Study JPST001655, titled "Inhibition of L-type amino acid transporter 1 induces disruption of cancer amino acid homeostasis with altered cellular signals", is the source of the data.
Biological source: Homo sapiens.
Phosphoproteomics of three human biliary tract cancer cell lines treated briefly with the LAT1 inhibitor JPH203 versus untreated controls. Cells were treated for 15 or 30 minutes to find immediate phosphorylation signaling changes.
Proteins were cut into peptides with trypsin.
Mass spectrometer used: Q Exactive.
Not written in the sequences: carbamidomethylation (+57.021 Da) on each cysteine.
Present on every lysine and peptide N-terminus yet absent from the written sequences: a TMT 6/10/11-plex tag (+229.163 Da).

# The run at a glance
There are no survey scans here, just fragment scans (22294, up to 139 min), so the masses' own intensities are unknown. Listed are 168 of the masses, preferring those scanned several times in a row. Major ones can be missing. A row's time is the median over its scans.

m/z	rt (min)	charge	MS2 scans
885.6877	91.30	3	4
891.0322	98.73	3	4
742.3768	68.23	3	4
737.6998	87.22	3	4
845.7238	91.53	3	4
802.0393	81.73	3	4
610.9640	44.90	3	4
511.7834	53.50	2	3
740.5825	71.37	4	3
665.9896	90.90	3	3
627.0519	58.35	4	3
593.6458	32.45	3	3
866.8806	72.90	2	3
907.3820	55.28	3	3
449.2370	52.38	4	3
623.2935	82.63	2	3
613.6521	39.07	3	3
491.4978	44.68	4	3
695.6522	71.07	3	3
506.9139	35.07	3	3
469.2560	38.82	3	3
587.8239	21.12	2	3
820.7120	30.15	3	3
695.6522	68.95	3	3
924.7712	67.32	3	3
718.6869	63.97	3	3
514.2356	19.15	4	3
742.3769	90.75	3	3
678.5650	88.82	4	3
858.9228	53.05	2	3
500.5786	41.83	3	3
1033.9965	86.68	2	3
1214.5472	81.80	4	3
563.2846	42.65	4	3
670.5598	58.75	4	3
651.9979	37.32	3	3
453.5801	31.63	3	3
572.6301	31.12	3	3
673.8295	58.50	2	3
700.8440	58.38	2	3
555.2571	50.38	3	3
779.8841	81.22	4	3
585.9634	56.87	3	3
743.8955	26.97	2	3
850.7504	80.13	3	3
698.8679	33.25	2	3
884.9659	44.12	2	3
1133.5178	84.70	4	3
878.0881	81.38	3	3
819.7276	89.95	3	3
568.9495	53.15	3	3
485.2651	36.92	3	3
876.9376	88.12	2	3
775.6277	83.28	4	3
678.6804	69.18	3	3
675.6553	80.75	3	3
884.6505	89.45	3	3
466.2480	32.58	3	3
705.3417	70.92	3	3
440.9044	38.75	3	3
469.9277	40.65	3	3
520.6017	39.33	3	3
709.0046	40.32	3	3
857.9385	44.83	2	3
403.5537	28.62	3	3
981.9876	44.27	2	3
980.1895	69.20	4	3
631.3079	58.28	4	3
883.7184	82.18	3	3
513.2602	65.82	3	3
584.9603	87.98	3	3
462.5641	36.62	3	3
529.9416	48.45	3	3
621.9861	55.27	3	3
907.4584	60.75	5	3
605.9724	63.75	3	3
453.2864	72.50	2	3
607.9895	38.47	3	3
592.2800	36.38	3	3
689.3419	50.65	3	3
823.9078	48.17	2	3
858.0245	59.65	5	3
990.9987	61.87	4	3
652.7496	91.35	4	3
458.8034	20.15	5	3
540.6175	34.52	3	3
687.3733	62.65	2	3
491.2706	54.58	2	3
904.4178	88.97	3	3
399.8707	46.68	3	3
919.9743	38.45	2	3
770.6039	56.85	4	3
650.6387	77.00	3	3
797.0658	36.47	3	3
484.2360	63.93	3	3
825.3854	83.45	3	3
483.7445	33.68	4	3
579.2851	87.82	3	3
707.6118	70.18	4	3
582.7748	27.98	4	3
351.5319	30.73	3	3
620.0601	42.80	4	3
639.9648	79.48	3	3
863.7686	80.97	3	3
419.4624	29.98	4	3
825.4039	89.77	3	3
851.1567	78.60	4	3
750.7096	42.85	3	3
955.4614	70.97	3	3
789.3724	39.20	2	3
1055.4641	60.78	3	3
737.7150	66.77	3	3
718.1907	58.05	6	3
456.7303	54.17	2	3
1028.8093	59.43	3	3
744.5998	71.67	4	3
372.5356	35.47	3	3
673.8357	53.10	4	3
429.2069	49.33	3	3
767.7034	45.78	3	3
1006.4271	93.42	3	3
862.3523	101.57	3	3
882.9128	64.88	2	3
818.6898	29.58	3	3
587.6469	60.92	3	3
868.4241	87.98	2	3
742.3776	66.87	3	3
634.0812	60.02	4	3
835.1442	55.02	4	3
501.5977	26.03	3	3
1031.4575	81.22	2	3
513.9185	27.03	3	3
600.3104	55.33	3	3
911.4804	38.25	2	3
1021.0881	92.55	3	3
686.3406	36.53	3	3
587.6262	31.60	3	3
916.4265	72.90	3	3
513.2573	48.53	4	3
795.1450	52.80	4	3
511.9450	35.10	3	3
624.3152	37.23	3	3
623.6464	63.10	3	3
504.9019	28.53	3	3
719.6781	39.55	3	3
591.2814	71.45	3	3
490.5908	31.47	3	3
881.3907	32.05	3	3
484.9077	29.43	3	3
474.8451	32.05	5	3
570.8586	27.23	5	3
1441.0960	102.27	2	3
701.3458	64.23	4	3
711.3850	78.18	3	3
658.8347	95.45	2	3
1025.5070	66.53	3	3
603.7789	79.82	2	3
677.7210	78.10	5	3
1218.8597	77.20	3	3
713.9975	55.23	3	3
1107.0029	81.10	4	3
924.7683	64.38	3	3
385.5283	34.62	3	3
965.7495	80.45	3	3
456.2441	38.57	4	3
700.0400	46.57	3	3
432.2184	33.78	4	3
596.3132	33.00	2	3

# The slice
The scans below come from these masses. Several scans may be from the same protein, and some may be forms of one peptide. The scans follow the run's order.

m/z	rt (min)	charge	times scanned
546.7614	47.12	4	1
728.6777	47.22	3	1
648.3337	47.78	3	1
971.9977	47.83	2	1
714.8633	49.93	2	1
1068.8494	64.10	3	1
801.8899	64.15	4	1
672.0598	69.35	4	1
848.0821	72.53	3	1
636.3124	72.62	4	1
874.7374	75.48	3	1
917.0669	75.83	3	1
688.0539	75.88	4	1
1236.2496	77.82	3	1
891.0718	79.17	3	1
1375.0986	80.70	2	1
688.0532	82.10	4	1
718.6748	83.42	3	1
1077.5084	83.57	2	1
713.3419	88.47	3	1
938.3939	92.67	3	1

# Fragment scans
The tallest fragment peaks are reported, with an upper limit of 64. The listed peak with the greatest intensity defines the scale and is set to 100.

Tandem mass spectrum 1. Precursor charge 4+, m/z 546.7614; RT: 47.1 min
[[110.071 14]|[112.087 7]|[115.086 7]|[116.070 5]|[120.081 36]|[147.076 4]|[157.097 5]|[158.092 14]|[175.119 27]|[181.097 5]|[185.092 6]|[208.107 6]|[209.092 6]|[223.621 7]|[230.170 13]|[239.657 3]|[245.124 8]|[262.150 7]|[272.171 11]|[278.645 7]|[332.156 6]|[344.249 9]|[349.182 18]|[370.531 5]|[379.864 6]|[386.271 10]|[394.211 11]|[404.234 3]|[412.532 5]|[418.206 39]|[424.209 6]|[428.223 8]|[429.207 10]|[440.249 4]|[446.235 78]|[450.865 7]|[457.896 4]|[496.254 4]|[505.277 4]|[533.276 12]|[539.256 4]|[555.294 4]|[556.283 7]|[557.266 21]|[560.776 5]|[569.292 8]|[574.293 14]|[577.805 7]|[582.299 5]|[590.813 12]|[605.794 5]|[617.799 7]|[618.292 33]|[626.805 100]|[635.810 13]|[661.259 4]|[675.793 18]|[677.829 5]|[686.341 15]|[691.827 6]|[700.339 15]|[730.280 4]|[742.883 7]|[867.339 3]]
Ions assigned: 110.071: Imm-H, 112.087: Imm-R-NH3, 120.081: Imm-F, 157.097: int PS-CO, 158.092: y(1)-NH3, 175.119: y(1), 185.092: int PS, 223.621: y(4)++, 230.170: cleaved tag, 245.124: y(2)-NH3, 262.150: y(2), 278.645: y(5)-H2O++, 332.156: y(3)-NH3, 349.182: y(3), 386.271: b(1), 428.223: y(4)-H2O, 429.207: y(4)-NH3, 440.249: b(5)-H3PO4++, 446.235: y(4), 450.865: b(8)+++, 556.283: y(5)-H2O, 557.266: y(5)-NH3, 569.292: b(7)-H3PO4++, 574.293: y(5), 626.805: b(8)-H3PO4++, 675.793: b(8)++, 700.339: b(9)-H3PO4++
First choice: RHS(+79.97)MREEDFIQPSSR (confident, 99%)

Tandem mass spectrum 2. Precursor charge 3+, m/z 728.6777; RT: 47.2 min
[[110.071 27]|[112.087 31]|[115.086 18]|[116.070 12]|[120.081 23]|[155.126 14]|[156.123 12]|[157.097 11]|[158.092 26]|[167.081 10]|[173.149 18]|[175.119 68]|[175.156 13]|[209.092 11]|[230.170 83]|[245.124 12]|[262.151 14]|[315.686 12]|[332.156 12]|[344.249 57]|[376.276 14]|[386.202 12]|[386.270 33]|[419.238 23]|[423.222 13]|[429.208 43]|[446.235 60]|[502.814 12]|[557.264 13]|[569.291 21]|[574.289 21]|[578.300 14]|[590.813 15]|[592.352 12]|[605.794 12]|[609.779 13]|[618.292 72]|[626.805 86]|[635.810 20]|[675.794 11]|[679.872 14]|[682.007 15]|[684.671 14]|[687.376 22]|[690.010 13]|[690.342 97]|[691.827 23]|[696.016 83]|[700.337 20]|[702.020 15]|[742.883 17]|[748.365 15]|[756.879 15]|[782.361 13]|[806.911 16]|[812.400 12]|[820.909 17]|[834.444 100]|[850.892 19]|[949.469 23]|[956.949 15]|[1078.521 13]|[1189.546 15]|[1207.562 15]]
The same neutral mass as scan 1, in a different charge state and at about the same time. Shared peaks include that scan's b(1), b(8)++, y(1), y(2), y(4) and y(5).
Ions assigned: 110.071: Imm-H, 112.087: Imm-R-NH3, 120.081: Imm-F, 158.092: y(1)-NH3, 175.119: y(1), 230.170: cleaved tag, 245.124: y(2)-NH3, 262.151: y(2), 332.156: y(3)-NH3, 386.270: b(1), 429.208: y(4)-NH3, 446.235: y(4), 557.264: y(5)-NH3, 569.291: b(7)-H3PO4++, 574.289: y(5), 592.352: b(3)-H3PO4, 626.805: b(8)-H3PO4++, 675.794: b(8)++, 687.376: y(6), 696.016: parent-H3PO4+++, 700.337: b(9)-H3PO4++, 756.879: b(10)-H3PO4++, 782.361: y(13)-H3PO4++, 820.909: b(11)-H3PO4++, 834.444: y(7), 850.892: y(14)-H3PO4++, 949.469: y(8), 1078.521: y(9), 1189.546: y(10)-H2O, 1207.562: y(10)
First choice: RHS(+79.97)MREEDFIQPSSR (confident, 99%)

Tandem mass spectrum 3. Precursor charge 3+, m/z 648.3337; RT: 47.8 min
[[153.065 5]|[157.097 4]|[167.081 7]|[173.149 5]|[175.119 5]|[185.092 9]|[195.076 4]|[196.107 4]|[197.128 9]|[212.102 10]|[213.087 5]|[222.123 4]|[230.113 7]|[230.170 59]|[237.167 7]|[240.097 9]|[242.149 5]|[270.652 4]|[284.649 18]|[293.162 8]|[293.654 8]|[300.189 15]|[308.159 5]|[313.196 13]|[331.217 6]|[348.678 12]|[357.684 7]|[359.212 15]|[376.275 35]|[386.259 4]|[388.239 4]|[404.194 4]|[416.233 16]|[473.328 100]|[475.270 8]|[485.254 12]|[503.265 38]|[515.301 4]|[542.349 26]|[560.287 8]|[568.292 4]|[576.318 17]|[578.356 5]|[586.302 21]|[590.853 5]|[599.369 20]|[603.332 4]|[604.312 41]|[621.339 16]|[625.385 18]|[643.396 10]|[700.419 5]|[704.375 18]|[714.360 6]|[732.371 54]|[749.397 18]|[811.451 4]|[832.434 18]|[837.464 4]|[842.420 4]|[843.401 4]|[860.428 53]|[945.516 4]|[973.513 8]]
Ions assigned: 212.102: int TQ-H2O, 230.113: int TQ, 230.170: cleaved tag, 237.167: y(2)++, 242.149: int QL, 331.217: a(1), 359.212: b(1), 376.275: y(1), 388.239: a(2), 416.233: b(2), 473.328: y(2), 475.270: a(3), 485.254: b(3)-H2O, 503.265: b(3), 542.349: y(3)-H3PO4, 576.318: a(4), 586.302: b(4)-H2O, 604.312: b(4), 643.396: y(4)-H3PO4, 704.375: a(5), 714.360: b(5)-H2O, 732.371: b(5), 832.434: a(6), 842.420: y(5), 843.401: b(6)-NH3, 860.428: b(6), 945.516: a(7), 973.513: b(7)
First choice: EGSTQQLQTTS(+79.97)PK (probable, 95%)

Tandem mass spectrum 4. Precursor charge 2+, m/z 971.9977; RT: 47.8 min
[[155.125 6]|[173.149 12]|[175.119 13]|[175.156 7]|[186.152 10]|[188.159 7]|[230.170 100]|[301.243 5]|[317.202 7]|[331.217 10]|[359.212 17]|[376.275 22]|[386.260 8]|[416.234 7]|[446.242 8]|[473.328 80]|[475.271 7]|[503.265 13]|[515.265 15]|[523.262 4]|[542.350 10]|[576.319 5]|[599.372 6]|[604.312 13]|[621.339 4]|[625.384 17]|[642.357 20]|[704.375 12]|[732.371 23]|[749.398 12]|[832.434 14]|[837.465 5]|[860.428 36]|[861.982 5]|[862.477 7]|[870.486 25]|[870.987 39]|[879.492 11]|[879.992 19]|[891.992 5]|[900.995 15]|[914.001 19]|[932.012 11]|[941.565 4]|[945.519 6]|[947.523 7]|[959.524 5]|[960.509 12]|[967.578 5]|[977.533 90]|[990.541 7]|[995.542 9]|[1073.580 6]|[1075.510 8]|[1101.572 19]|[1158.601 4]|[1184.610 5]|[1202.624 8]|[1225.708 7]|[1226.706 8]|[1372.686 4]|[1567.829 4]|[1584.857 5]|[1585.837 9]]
Same neutral mass as scan 3, in a different charge state and at about the same time. Recurring here: scan 3's b(1), b(2), b(3), b(4), b(5), b(6), y(1) and y(2).
Ions assigned: 230.170: cleaved tag, 331.217: a(1), 359.212: b(1), 376.275: y(1), 416.234: b(2), 473.328: y(2), 475.271: a(3), 503.265: b(3), 542.350: y(3)-H3PO4, 576.319: a(4), 604.312: b(4), 704.375: a(5), 732.371: b(5), 832.434: a(6), 860.428: b(6), 1073.580: a(8), 1101.572: b(8), 1184.610: b(9)-H2O, 1202.624: b(9), 1372.686: b(11)-H3PO4
First choice: EGSTQQLQTTS(+79.97)PK (probable, 95%)

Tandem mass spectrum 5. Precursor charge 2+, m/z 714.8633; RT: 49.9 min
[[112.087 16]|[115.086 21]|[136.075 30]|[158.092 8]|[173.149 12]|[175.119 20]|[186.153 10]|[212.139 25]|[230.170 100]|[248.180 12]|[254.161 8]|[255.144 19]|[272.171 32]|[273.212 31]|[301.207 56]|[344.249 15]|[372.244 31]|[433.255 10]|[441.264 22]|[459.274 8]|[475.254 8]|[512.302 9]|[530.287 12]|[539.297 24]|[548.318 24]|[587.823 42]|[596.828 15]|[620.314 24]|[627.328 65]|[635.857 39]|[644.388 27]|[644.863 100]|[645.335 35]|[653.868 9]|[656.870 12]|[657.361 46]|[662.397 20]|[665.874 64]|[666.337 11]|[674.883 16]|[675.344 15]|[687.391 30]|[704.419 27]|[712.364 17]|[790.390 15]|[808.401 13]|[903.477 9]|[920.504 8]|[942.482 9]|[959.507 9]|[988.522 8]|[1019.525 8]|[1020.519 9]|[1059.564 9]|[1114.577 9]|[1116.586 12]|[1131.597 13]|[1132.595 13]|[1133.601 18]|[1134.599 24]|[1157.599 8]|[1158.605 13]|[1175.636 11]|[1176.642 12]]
Ions assigned: 112.087: Imm-R-NH3, 136.075: Imm-Y, 158.092: y(1)-NH3, 175.119: y(1), 230.170: cleaved tag, 254.161: y(2)-H2O, 255.144: y(2)-NH3, 272.171: y(2), 273.212: a(1), 301.207: b(1), 344.249: a(2), 372.244: b(2), 433.255: int YLR, 441.264: b(3)-H3PO4, 512.302: b(4)-H3PO4, 530.287: b(8)-H3PO4++, 627.328: b(5)-H3PO4, 665.874: parent-H3PO4++, 687.391: y(5)-NH3, 704.419: y(5), 790.390: b(6)-H3PO4, 903.477: b(7)-H3PO4, 959.507: y(8)-H3PO4
First choice: AAS(+79.97)ADYLRPR (confident, 99%)

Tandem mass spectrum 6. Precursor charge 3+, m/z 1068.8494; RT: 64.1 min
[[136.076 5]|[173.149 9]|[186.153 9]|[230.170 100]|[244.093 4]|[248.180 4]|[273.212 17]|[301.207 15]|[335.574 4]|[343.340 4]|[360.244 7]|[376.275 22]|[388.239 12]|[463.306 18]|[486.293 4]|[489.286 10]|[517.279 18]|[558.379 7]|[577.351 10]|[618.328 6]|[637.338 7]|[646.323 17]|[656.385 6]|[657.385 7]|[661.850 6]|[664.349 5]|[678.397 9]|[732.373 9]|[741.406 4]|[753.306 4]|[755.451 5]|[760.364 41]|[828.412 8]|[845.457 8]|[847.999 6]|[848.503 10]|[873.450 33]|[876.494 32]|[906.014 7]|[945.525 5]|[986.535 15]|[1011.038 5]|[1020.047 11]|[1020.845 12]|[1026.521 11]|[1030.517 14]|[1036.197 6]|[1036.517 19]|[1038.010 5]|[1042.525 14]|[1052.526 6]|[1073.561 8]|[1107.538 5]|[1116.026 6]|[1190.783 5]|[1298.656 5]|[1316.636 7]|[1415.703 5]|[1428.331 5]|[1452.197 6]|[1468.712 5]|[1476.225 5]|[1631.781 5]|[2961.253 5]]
Ions assigned: 230.170: cleaved tag, 244.093: int EN, 273.212: a(1), 301.207: b(1), 360.244: a(2), 376.275: y(1), 388.239: b(2), 463.306: y(2), 489.286: a(3), 517.279: b(3), 577.351: y(3), 618.328: a(4), 646.323: b(4), 678.397: y(4), 732.373: a(5), 760.364: b(5), 845.457: a(6), 873.450: b(6), 876.494: y(6), 945.525: y(7)-H3PO4, 986.535: b(7), 1038.010: b(18)++, 1073.561: b(8), 1116.026: b(20)-H3PO4++
First choice: ASEENLLSSSSVPSADRDSS(+79.97)PTTNSK (probable, 90%)

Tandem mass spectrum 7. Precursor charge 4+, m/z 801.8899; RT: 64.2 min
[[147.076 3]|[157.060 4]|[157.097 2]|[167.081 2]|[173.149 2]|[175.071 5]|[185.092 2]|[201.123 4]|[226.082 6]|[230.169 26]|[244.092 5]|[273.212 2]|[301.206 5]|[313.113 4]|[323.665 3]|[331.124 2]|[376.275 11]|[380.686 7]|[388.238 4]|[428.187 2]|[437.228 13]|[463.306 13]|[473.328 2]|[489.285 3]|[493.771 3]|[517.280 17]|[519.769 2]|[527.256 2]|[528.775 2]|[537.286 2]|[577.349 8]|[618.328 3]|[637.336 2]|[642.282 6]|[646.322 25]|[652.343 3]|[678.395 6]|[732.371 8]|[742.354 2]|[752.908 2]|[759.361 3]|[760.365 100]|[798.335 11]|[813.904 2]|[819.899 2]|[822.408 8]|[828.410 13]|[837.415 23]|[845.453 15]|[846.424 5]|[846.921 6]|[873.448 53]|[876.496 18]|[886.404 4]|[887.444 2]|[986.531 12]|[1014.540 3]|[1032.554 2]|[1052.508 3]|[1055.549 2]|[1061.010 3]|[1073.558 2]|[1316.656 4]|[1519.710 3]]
The same neutral mass as scan 6, in a different charge state and at about the same time. The peaks in common include scan 6's b(6), b(7), b(8), y(1), y(2), y(3), y(4) and y(6).
Ions assigned: 147.076: int SS-CO, 157.060: int SS-H2O, 157.097: int PS-CO, 167.081: int PS-H2O, 175.071: int SS, 185.092: int PS, 201.123: int LS, 226.082: int EN-H2O, 230.169: cleaved tag, 244.092: int EN, 273.212: a(1), 301.206: b(1), 376.275: y(1), 388.238: b(2), 463.306: y(2), 489.285: a(3), 517.280: b(3), 527.256: int PSADR, 577.349: y(3), 618.328: a(4), 642.282: int PSADRD, 646.322: b(4), 652.343: y(10)-H3PO4++, 678.395: y(4), 732.371: a(5), 742.354: b(5)-H2O, 760.365: b(5), 837.415: y(14)-H3PO4++, 845.453: a(6), 873.448: b(6), 876.496: y(6), 886.404: y(14)++, 986.531: b(7), 1032.554: y(8)-H3PO4, 1055.549: b(8)-H2O, 1061.010: y(19)-H3PO4++, 1073.558: b(8), 1316.656: b(11)-H2O
First choice: ASEENLLSSSSVPSADRDSS(+79.97)PTTNSK (likely, 80%); ASEENLLSSSSVPSADRDS(+79.97)SPTTNSK (unlikely, 15%)

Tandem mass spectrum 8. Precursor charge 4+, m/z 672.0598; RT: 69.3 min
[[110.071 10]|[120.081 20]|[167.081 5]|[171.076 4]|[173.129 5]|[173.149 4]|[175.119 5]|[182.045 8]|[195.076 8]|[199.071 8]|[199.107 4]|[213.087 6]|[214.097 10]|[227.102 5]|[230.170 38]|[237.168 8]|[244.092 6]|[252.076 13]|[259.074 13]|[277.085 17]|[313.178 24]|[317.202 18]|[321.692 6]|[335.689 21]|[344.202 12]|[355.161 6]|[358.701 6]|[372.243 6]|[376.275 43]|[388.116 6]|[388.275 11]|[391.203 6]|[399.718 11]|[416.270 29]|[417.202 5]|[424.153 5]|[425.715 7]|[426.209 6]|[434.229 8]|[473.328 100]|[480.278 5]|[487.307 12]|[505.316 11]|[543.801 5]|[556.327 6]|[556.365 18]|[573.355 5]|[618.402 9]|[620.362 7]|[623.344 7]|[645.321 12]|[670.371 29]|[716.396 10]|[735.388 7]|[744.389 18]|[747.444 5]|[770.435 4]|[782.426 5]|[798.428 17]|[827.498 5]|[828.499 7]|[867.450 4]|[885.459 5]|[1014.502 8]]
Ions assigned: 120.081: Imm-F, 230.170: cleaved tag, 237.168: y(2)++, 244.092: int QD, 259.074: int EM(+15.99)-H2O, 277.085: int EM(+15.99), 317.202: b(1), 376.275: y(1), 388.275: a(2), 416.270: b(2), 424.153: int M(+15.99)EF, 473.328: y(2), 487.307: b(3), 556.327: b(4)-H3PO4, 556.365: y(3)-CH4SO, 620.362: y(3), 670.371: b(5)-H3PO4, 735.388: y(4), 798.428: b(6)-H3PO4, 885.459: b(7)-H3PO4, 1014.502: b(8)-H3PO4
First choice: SVAS(+79.97)NQSEM(+15.99)EFSSLQDM(+15.99)PK (confident, 99%)

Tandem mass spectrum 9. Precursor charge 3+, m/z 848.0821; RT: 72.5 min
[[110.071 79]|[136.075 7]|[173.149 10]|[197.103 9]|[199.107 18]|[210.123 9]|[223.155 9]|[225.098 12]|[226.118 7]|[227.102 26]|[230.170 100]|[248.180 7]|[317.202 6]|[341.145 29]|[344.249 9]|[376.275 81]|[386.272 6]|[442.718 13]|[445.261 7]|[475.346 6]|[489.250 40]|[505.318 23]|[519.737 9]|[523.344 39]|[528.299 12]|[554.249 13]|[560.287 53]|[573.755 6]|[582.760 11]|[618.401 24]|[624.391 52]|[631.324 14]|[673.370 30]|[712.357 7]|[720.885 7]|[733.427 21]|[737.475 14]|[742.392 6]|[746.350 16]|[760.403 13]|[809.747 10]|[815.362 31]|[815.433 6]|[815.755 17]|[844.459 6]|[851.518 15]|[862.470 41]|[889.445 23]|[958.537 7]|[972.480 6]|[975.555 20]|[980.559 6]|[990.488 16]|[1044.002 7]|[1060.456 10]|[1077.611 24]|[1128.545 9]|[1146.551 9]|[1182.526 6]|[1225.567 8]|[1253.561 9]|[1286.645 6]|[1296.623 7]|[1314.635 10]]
Ions assigned: 110.071: Imm-H, 230.170: cleaved tag, 376.275: y(1), 489.250: b(3), 505.318: y(2), 560.287: b(4), 618.401: y(3), 673.370: b(5), 733.427: y(4), 742.392: b(6)-H2O, 760.403: b(6), 844.459: y(5)-H2O, 862.470: y(5), 889.445: b(7), 972.480: b(8)-H2O, 975.555: y(6), 990.488: b(8), 1146.551: b(10)-H2O
First choice: GSDALSETSSVS(+79.97)HIEDLEK (possible, 45%); GSDALSETSS(+79.97)VSHIEDLEK (unlikely, 35%); GSDALSETS(+79.97)SVSHIEDLEK (unlikely, 15%)

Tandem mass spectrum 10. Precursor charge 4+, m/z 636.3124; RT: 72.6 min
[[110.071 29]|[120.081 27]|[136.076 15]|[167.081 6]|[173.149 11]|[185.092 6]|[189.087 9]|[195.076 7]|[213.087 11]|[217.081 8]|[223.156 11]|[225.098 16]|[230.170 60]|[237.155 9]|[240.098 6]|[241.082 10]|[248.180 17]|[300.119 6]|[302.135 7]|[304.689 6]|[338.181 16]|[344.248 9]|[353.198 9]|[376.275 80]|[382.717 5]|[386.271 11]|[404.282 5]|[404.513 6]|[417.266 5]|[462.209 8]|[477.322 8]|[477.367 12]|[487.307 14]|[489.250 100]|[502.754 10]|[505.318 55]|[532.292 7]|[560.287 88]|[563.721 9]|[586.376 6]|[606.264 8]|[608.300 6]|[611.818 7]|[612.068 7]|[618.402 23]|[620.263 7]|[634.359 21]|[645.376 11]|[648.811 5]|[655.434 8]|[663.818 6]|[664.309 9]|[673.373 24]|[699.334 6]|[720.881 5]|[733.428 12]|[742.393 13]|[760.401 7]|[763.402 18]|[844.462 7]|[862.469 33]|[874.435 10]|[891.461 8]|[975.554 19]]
Ions assigned: 110.071: Imm-H, 189.087: int SE-CO, 217.081: int SE, 225.098: int SH, 230.170: cleaved tag, 338.181: int SHI, 376.275: y(1), 487.307: y(2)-H2O, 489.250: b(3), 505.318: y(2), 532.292: a(4), 560.287: b(4), 611.818: parent-H3PO4++++, 612.068: parent-H3PO4++++ iso1, 618.402: y(3), 645.376: a(5), 673.373: b(5), 733.428: y(4), 742.393: b(6)-H2O, 760.401: b(6), 844.462: y(5)-H2O, 862.469: y(5), 975.554: y(6)
First choice: GSDALSET(+79.97)SSVSHIEDLEK (unlikely, 25%); GSDALSETS(+79.97)SVSHIEDLEK (unlikely, 25%); GSDALSETSS(+79.97)VSHIEDLEK (unlikely, 25%); GSDALSETSSVS(+79.97)HIEDLEK (unlikely, 20%)

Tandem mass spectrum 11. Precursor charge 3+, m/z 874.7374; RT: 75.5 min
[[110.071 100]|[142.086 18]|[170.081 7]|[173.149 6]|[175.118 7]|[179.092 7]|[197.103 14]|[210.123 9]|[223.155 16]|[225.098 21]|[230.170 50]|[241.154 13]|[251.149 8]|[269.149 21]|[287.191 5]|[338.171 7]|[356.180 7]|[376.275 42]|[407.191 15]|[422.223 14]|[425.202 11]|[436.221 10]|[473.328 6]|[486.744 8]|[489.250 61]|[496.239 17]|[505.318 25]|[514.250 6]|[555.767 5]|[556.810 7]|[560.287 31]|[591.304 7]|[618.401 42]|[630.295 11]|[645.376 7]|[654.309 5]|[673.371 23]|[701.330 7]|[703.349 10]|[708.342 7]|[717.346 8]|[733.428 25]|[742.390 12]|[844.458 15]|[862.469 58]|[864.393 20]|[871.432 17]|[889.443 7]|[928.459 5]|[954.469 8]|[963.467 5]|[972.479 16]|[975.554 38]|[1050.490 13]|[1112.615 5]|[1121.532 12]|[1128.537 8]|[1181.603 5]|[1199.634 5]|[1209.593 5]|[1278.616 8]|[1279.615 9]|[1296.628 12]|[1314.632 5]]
Ions assigned: 110.071: Imm-H, 197.103: int SH-CO, 223.155: int HI-CO, 225.098: int SH, 230.170: cleaved tag, 251.149: int HI, 287.191: b(1), 376.275: y(1), 489.250: b(3), 505.318: y(2), 556.810: y(7)++, 560.287: b(4), 618.401: y(3), 645.376: a(5), 673.371: b(5), 733.428: y(4), 742.390: b(6)-H3PO4, 844.458: y(5)-H2O, 862.469: y(5), 871.432: b(7)-H3PO4, 972.479: b(8)-H3PO4, 975.554: y(6), 1112.615: y(7), 1199.634: y(8)
First choice: GSDALS(+79.97)ETSS(+79.97)VSHIEDLEK (unlikely, 25%); GSDALS(+79.97)ETS(+79.97)SVSHIEDLEK (unlikely, 20%); GSDALSET(+79.97)SS(+79.97)VSHIEDLEK (unlikely, 15%); GSDALSET(+79.97)S(+79.97)SVSHIEDLEK (unlikely, 15%)

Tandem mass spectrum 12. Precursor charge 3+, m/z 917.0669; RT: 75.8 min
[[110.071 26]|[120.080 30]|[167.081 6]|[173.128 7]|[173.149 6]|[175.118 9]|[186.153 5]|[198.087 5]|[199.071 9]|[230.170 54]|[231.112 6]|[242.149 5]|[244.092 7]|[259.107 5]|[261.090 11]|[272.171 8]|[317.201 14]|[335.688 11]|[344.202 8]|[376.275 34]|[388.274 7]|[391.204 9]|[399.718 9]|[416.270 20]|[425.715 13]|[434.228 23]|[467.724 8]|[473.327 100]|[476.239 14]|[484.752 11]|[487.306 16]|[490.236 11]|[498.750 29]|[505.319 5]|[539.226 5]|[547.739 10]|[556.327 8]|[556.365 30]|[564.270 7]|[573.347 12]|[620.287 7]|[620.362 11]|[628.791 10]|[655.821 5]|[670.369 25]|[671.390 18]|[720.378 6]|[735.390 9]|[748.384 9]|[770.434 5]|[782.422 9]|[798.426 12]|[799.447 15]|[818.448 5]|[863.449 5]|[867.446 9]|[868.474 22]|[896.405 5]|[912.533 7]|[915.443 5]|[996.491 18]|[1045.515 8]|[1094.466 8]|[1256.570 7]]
Relative to scan 8, the neutral mass is about 63.97 Da heavier. The peaks in common include that scan's b(1), b(2), b(3), y(1), y(2), y(3) and y(4).
Ions assigned: 120.080: Imm-F, 230.170: cleaved tag, 317.201: b(1), 376.275: y(1), 388.274: a(2), 416.270: b(2), 473.327: y(2), 487.306: b(3), 556.327: b(4)-H3PO4, 556.365: y(3)-CH4SO, 620.362: y(3), 670.369: b(5)-H3PO4, 671.390: y(4)-CH4SO, 735.390: y(4), 798.426: b(6)-H3PO4, 799.447: y(5)-CH4SO, 863.449: y(5), 896.405: b(6), 912.533: y(6)-CH4SO, 1094.466: b(8)-H3PO4
First choice: SVAS(+79.97)NQS(+79.97)EMEFSSLQDM(+15.99)PK (probable, 95%)

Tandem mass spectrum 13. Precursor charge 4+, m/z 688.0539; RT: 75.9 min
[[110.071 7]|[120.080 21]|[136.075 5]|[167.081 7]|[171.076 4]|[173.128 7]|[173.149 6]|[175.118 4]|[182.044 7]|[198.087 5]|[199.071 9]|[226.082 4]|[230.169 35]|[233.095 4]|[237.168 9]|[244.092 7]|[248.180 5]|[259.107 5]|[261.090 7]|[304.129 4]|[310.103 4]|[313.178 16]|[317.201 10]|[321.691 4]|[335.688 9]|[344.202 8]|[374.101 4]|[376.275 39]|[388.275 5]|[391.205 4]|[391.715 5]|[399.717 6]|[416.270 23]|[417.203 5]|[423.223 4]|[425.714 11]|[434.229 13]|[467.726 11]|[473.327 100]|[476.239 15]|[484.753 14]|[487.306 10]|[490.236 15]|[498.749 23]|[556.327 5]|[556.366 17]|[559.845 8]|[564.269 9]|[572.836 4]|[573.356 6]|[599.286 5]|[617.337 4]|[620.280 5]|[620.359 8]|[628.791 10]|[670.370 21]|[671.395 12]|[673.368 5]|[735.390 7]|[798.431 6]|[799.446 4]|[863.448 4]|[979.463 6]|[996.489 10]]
Ions assigned: 120.080: Imm-F, 230.169: cleaved tag, 233.095: int EM-CO, 237.168: y(2)++, 244.092: int QD, 261.090: int EM, 317.201: b(1), 376.275: y(1), 388.275: a(2), 416.270: b(2), 423.223: y(5)-H2O++, 473.327: y(2), 487.306: b(3), 556.327: b(4)-H3PO4, 556.366: y(3)-CH4SO, 620.359: y(3), 670.370: b(5)-H3PO4, 671.395: y(4)-CH4SO, 735.390: y(4), 798.431: b(6)-H3PO4, 799.446: y(5)-CH4SO, 863.448: y(5)
First choice: SVAS(+79.97)NQS(+79.97)EMEFSSLQDM(+15.99)PK (possible, 45%); SVAS(+79.97)NQSEMEFS(+79.97)SLQDM(+15.99)PK (unlikely, 25%); SVAS(+79.97)NQSEMEFSS(+79.97)LQDM(+15.99)PK (unlikely, 25%)

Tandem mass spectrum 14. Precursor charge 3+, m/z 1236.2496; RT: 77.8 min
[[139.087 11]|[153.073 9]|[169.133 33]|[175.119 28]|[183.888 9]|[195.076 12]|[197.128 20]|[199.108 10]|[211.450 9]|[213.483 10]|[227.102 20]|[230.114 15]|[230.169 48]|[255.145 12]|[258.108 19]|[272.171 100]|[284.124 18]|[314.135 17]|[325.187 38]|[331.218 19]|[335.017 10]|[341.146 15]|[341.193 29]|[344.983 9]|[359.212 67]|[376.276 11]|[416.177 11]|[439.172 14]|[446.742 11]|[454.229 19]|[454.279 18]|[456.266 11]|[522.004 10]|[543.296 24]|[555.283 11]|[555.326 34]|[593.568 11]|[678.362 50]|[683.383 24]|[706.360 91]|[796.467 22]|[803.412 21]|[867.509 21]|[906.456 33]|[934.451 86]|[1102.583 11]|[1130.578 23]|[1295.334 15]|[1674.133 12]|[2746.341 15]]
Ions assigned: 169.133: int PV-CO, 175.119: y(1), 197.128: int PV, 199.108: int PE-CO, 227.102: int PE, 230.114: int TQ, 230.169: cleaved tag, 255.145: y(2)-NH3, 258.108: int QE, 272.171: y(2), 284.124: int PGE, 314.135: int PES, 325.187: int PVQ, 331.218: a(1), 341.193: y(3)-H3PO4, 359.212: b(1), 416.177: int SEQA, 439.172: y(3), 454.229: int PVQE, 454.279: y(4)-H3PO4, 456.266: b(2), 543.296: b(3), 555.326: y(5)-H3PO4, 678.362: a(4), 683.383: y(6)-H3PO4, 706.360: b(4), 796.467: y(7)-H3PO4, 803.412: b(5), 867.509: y(8)-H3PO4, 906.456: a(6), 934.451: b(6), 1102.583: a(8), 1130.578: b(8)
First choice: EPSYPMPVQETQAPESPGENSEQALQTLS(+79.97)PR (probable, 90%)

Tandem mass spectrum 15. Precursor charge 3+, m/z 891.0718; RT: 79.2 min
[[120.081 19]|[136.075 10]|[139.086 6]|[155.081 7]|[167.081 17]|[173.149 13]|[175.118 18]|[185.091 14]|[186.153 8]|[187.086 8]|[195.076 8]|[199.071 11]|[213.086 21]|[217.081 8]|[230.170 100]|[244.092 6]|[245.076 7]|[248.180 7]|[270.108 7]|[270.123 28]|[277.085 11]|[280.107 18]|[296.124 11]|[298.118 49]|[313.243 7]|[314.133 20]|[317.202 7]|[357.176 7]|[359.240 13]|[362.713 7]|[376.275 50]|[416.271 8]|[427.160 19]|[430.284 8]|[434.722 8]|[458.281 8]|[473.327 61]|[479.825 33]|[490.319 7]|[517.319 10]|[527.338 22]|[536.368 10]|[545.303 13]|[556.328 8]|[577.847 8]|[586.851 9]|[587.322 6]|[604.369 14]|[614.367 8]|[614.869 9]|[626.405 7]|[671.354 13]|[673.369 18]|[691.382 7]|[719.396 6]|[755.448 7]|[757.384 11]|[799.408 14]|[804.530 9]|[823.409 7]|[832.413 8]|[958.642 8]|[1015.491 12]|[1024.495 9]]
Ions assigned: 120.081: Imm-F, 230.170: cleaved tag, 317.202: b(1), 357.176: int LQD, 376.275: y(1), 416.271: b(2), 473.327: y(2), 556.328: b(4)-H2O, 604.369: y(3), 671.354: b(5)-H2O, 719.396: y(4), 799.408: b(6)-H2O, 1015.491: b(8)-H2O
First choice: SVASN(+0.98)QSEM(+15.99)EFS(+79.97)SLQDMPK as its M+1 isotope (possible, 60%)

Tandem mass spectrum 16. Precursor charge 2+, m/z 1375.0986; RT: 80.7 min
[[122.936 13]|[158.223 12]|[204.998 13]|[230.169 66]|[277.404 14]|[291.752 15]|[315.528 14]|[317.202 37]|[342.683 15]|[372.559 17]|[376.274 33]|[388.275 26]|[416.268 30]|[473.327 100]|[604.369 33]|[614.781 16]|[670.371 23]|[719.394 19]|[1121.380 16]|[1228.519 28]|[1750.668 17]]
Ions assigned: 230.169: cleaved tag, 317.202: b(1), 376.274: y(1), 388.275: a(2), 416.268: b(2), 473.327: y(2), 604.369: y(3), 670.371: b(5)-H3PO4, 719.394: y(4)
First choice: SVAS(+79.97)NQSEM(+15.99)EFSS(+79.97)LQDMPK (unlikely, 15%); SVAS(+79.97)NQS(+79.97)EM(+15.99)EFSSLQDMPK (unlikely, 15%); SVAS(+79.97)NQSEM(+15.99)EFS(+79.97)SLQDMPK (unlikely, 15%); SVASNQS(+79.97)EM(+15.99)EFSS(+79.97)LQDMPK (unlikely, 15%)

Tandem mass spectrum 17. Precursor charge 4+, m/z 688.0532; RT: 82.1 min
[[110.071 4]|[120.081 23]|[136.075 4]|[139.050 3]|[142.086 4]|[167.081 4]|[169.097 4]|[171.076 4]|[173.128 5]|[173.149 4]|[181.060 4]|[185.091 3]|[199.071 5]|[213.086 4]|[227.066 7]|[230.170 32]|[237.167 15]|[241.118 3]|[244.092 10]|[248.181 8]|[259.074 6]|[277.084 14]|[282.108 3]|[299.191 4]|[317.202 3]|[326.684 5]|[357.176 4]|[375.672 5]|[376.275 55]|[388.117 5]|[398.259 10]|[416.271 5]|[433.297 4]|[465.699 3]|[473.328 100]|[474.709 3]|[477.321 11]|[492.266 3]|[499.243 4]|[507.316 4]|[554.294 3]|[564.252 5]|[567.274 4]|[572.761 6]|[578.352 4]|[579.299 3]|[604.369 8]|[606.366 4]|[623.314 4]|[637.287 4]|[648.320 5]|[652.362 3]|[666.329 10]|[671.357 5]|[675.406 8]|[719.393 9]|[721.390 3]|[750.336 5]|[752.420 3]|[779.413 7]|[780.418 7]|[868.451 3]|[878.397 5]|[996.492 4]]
Compared with scan 8, this peptide measures about 63.97 Da heavier. Shared peaks include that scan's y(1), y(2) and y(2)++.
Ions assigned: 120.081: Imm-F, 230.170: cleaved tag, 237.167: y(2)++, 244.092: int QD, 259.074: int EM(+15.99)-H2O, 277.084: int EM(+15.99), 357.176: int LQD, 376.275: y(1), 398.259: b(2)-H3PO4, 473.328: y(2), 567.274: b(3), 604.369: y(3), 719.393: y(4), 750.336: b(5)-H3PO4, 878.397: b(6)-H3PO4
First choice: S(+79.97)VAS(+79.97)NQSEM(+15.99)EFSSLQDMPK (probable, 85%)

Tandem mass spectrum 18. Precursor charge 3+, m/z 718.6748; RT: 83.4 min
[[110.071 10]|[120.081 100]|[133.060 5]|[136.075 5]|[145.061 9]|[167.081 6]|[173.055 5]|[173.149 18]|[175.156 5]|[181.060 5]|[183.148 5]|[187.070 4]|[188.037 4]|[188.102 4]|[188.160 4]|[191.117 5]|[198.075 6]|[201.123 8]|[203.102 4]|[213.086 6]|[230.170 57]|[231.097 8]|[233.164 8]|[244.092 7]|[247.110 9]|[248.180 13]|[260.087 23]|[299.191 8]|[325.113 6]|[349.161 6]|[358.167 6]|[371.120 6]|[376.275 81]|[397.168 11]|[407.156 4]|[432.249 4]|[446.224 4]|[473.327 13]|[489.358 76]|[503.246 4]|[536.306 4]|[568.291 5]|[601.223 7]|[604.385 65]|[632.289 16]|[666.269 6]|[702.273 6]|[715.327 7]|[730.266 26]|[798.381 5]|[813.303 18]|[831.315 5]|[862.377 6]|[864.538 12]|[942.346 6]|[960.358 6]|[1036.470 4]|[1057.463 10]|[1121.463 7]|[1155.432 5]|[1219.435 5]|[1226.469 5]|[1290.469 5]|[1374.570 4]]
Ions assigned: 120.081: Imm-F, 145.061: int SG, 173.055: int GD, 187.070: int GE, 203.102: int ET-CO, 213.086: int ET-H2O, 230.170: cleaved tag, 231.097: int ET, 244.092: int GDA, 260.087: int SGD, 376.275: y(1), 397.168: b(1), 446.224: b(2)-H3PO4, 489.358: y(2), 503.246: b(3)-H3PO4, 601.223: b(3), 604.385: y(3), 632.289: b(4)-H3PO4, 666.269: b(4)-CH4SO, 702.273: a(4), 730.266: b(4), 813.303: b(5)-H2O, 831.315: b(5), 862.377: b(6)-H3PO4, 864.538: y(5), 942.346: b(6)-H2O, 960.358: b(6), 1121.463: b(9)-H3PO4, 1155.432: b(9)-CH4SO, 1219.435: b(9), 1226.469: b(10)-CH4SO, 1290.469: b(10)
First choice: S(+79.97)M(+15.99)GETESGDAFLDLK (confident, 99%)

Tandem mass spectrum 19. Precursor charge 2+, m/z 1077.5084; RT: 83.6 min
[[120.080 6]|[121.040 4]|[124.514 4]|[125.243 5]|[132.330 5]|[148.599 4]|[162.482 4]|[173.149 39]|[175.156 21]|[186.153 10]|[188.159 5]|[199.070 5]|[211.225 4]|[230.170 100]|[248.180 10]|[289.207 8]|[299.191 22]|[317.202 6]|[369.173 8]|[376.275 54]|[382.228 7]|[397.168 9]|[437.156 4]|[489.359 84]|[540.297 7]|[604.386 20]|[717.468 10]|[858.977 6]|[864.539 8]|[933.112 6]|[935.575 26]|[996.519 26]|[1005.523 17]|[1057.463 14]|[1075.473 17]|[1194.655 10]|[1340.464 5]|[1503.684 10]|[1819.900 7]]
The same neutral mass as scan 18, at another charge and at about the same time. Recurring here: that scan's b(1), y(1), y(2), y(3) and y(5).
Ions assigned: 120.080: Imm-F, 230.170: cleaved tag, 369.173: a(1), 376.275: y(1), 397.168: b(1), 489.359: y(2), 604.386: y(3), 717.468: y(4), 864.539: y(5), 935.575: y(6), 1194.655: y(9)
First choice: S(+79.97)M(+15.99)GETESGDAFLDLK (probable, 90%); SM(+15.99)GET(+79.97)ESGDAFLDLK (unlikely, 10%)

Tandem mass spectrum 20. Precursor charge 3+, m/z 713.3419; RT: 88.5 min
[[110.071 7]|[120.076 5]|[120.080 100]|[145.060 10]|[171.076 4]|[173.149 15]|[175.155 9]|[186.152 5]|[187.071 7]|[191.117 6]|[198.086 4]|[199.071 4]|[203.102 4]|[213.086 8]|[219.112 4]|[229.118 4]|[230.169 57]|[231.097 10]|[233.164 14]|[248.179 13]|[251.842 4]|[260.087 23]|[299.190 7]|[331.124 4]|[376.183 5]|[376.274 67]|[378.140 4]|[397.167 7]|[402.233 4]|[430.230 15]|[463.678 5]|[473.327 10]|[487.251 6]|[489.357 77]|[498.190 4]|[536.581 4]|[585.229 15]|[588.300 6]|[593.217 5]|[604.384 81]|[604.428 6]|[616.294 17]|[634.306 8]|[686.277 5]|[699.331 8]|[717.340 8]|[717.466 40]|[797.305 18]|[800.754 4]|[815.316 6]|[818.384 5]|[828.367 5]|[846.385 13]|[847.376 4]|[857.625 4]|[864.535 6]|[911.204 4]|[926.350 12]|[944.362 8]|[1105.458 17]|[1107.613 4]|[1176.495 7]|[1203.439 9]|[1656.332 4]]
Compared with scan 19, the neutral mass is about 16.00 Da lighter. The peaks in common include scan 19's b(1), y(1), y(2), y(3), y(4) and y(5).
Ions assigned: 120.080: Imm-F, 145.060: int SG, 187.071: int GE, 191.117: int AF-CO, 203.102: int ET-CO, 213.086: int ET-H2O, 219.112: int AF, 229.118: int LD, 230.169: cleaved tag, 231.097: int ET, 260.087: int SGD, 331.124: int SGDA, 376.183: int FLD, 376.274: y(1), 397.167: b(1), 430.230: b(2)-H3PO4, 487.251: b(3)-H3PO4, 489.357: y(2), 585.229: b(3), 604.384: y(3), 616.294: b(4)-H3PO4, 717.340: b(5)-H3PO4, 717.466: y(4), 797.305: b(5)-H2O, 815.316: b(5), 846.385: b(6)-H3PO4, 864.535: y(5), 926.350: b(6)-H2O, 944.362: b(6), 1105.458: b(9)-H3PO4, 1107.613: y(8), 1176.495: b(10)-H3PO4, 1203.439: b(9)
First choice: S(+79.97)MGETESGDAFLDLK (confident, 99%)

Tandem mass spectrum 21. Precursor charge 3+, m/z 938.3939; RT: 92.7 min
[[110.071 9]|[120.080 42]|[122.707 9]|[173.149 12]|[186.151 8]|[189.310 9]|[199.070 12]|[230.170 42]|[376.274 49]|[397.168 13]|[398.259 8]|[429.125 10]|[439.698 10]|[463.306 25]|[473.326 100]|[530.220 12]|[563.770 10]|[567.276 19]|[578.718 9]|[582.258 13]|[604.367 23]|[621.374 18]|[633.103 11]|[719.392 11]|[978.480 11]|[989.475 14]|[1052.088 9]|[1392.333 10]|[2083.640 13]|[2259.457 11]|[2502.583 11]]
Ions assigned: 120.080: Imm-F, 230.170: cleaved tag, 376.274: y(1), 397.168: b(1), 398.259: b(2)-H3PO4, 473.326: y(2), 567.276: b(3), 604.367: y(3), 719.392: y(4)
First choice: S(+79.97)VAS(+79.97)NQSEMEFSS(+79.97)LQDMPK (unlikely, 25%); S(+79.97)VAS(+79.97)NQSEMEFS(+79.97)SLQDMPK (unlikely, 25%); S(+79.97)VAS(+79.97)NQS(+79.97)EMEFSSLQDMPK (unlikely, 25%)

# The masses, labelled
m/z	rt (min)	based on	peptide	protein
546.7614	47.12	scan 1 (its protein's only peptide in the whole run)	RHS(+79.97)MREEDFIQPSSR	PTK2B (rests on one peptide)
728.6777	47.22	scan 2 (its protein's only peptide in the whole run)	RHS(+79.97)MREEDFIQPSSR	PTK2B (rests on one peptide)
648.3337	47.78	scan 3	EGSTQQLQTTS(+79.97)PK	RBM26
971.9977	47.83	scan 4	EGSTQQLQTTS(+79.97)PK	RBM26
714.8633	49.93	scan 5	AAS(+79.97)ADYLRPR	EIF4ENIF1
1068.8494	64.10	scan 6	ASEENLLSSSSVPSADRDSS(+79.97)PTTNSK	EIF4ENIF1
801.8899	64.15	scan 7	ASEENLLSSSSVPSADRDSS(+79.97)PTTNSK (site uncertain)	EIF4ENIF1
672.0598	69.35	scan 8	SVAS(+79.97)NQSEM(+15.99)EFSSLQDM(+15.99)PK	CCAR2
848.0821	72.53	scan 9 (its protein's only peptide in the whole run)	GSDALSETSSVS(+79.97)HIEDLEK (site uncertain)	PDXDC1 (rests on one peptide)
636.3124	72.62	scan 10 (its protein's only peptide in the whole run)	GSDALSET(+79.97)SSVSHIEDLEK (site uncertain)	PDXDC1 (rests on one peptide)
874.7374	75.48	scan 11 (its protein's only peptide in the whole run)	GSDALS(+79.97)ETSS(+79.97)VSHIEDLEK (only a guess)	PDXDC1, if the peptide is right (rests on one peptide)
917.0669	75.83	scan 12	SVAS(+79.97)NQS(+79.97)EMEFSSLQDM(+15.99)PK	CCAR2
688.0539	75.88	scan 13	SVAS(+79.97)NQS(+79.97)EMEFSSLQDM(+15.99)PK (site uncertain)	CCAR2
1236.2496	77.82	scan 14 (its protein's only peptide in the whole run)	EPSYPMPVQETQAPESPGENSEQALQTLS(+79.97)PR	MAVS (rests on one peptide)
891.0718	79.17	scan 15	SVASN(+0.98)QSEM(+15.99)EFS(+79.97)SLQDMPK as its M+1 isotope (uncertain)	CCAR2, if the peptide is right
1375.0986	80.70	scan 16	SVAS(+79.97)NQSEM(+15.99)EFSS(+79.97)LQDMPK (only a guess)	CCAR2, if the peptide is right
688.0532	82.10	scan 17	S(+79.97)VAS(+79.97)NQSEM(+15.99)EFSSLQDMPK	CCAR2
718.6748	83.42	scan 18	S(+79.97)M(+15.99)GETESGDAFLDLK	EIF4ENIF1
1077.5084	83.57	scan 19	S(+79.97)M(+15.99)GETESGDAFLDLK (site uncertain)	EIF4ENIF1
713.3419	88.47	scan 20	S(+79.97)MGETESGDAFLDLK	EIF4ENIF1
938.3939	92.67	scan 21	S(+79.97)VAS(+79.97)NQSEMEFSS(+79.97)LQDMPK (only a guess)	CCAR2, if the peptide is right

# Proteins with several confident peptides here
- Scans 5, 6, 7, 18, 19 and 20: 3 peptides of Eukaryotic translation initiation factor 4E transporter (EIF4ENIF1, Q9NRA8). These scans cover residues 5-19, 575-584 and 733-758 of its 985 residues.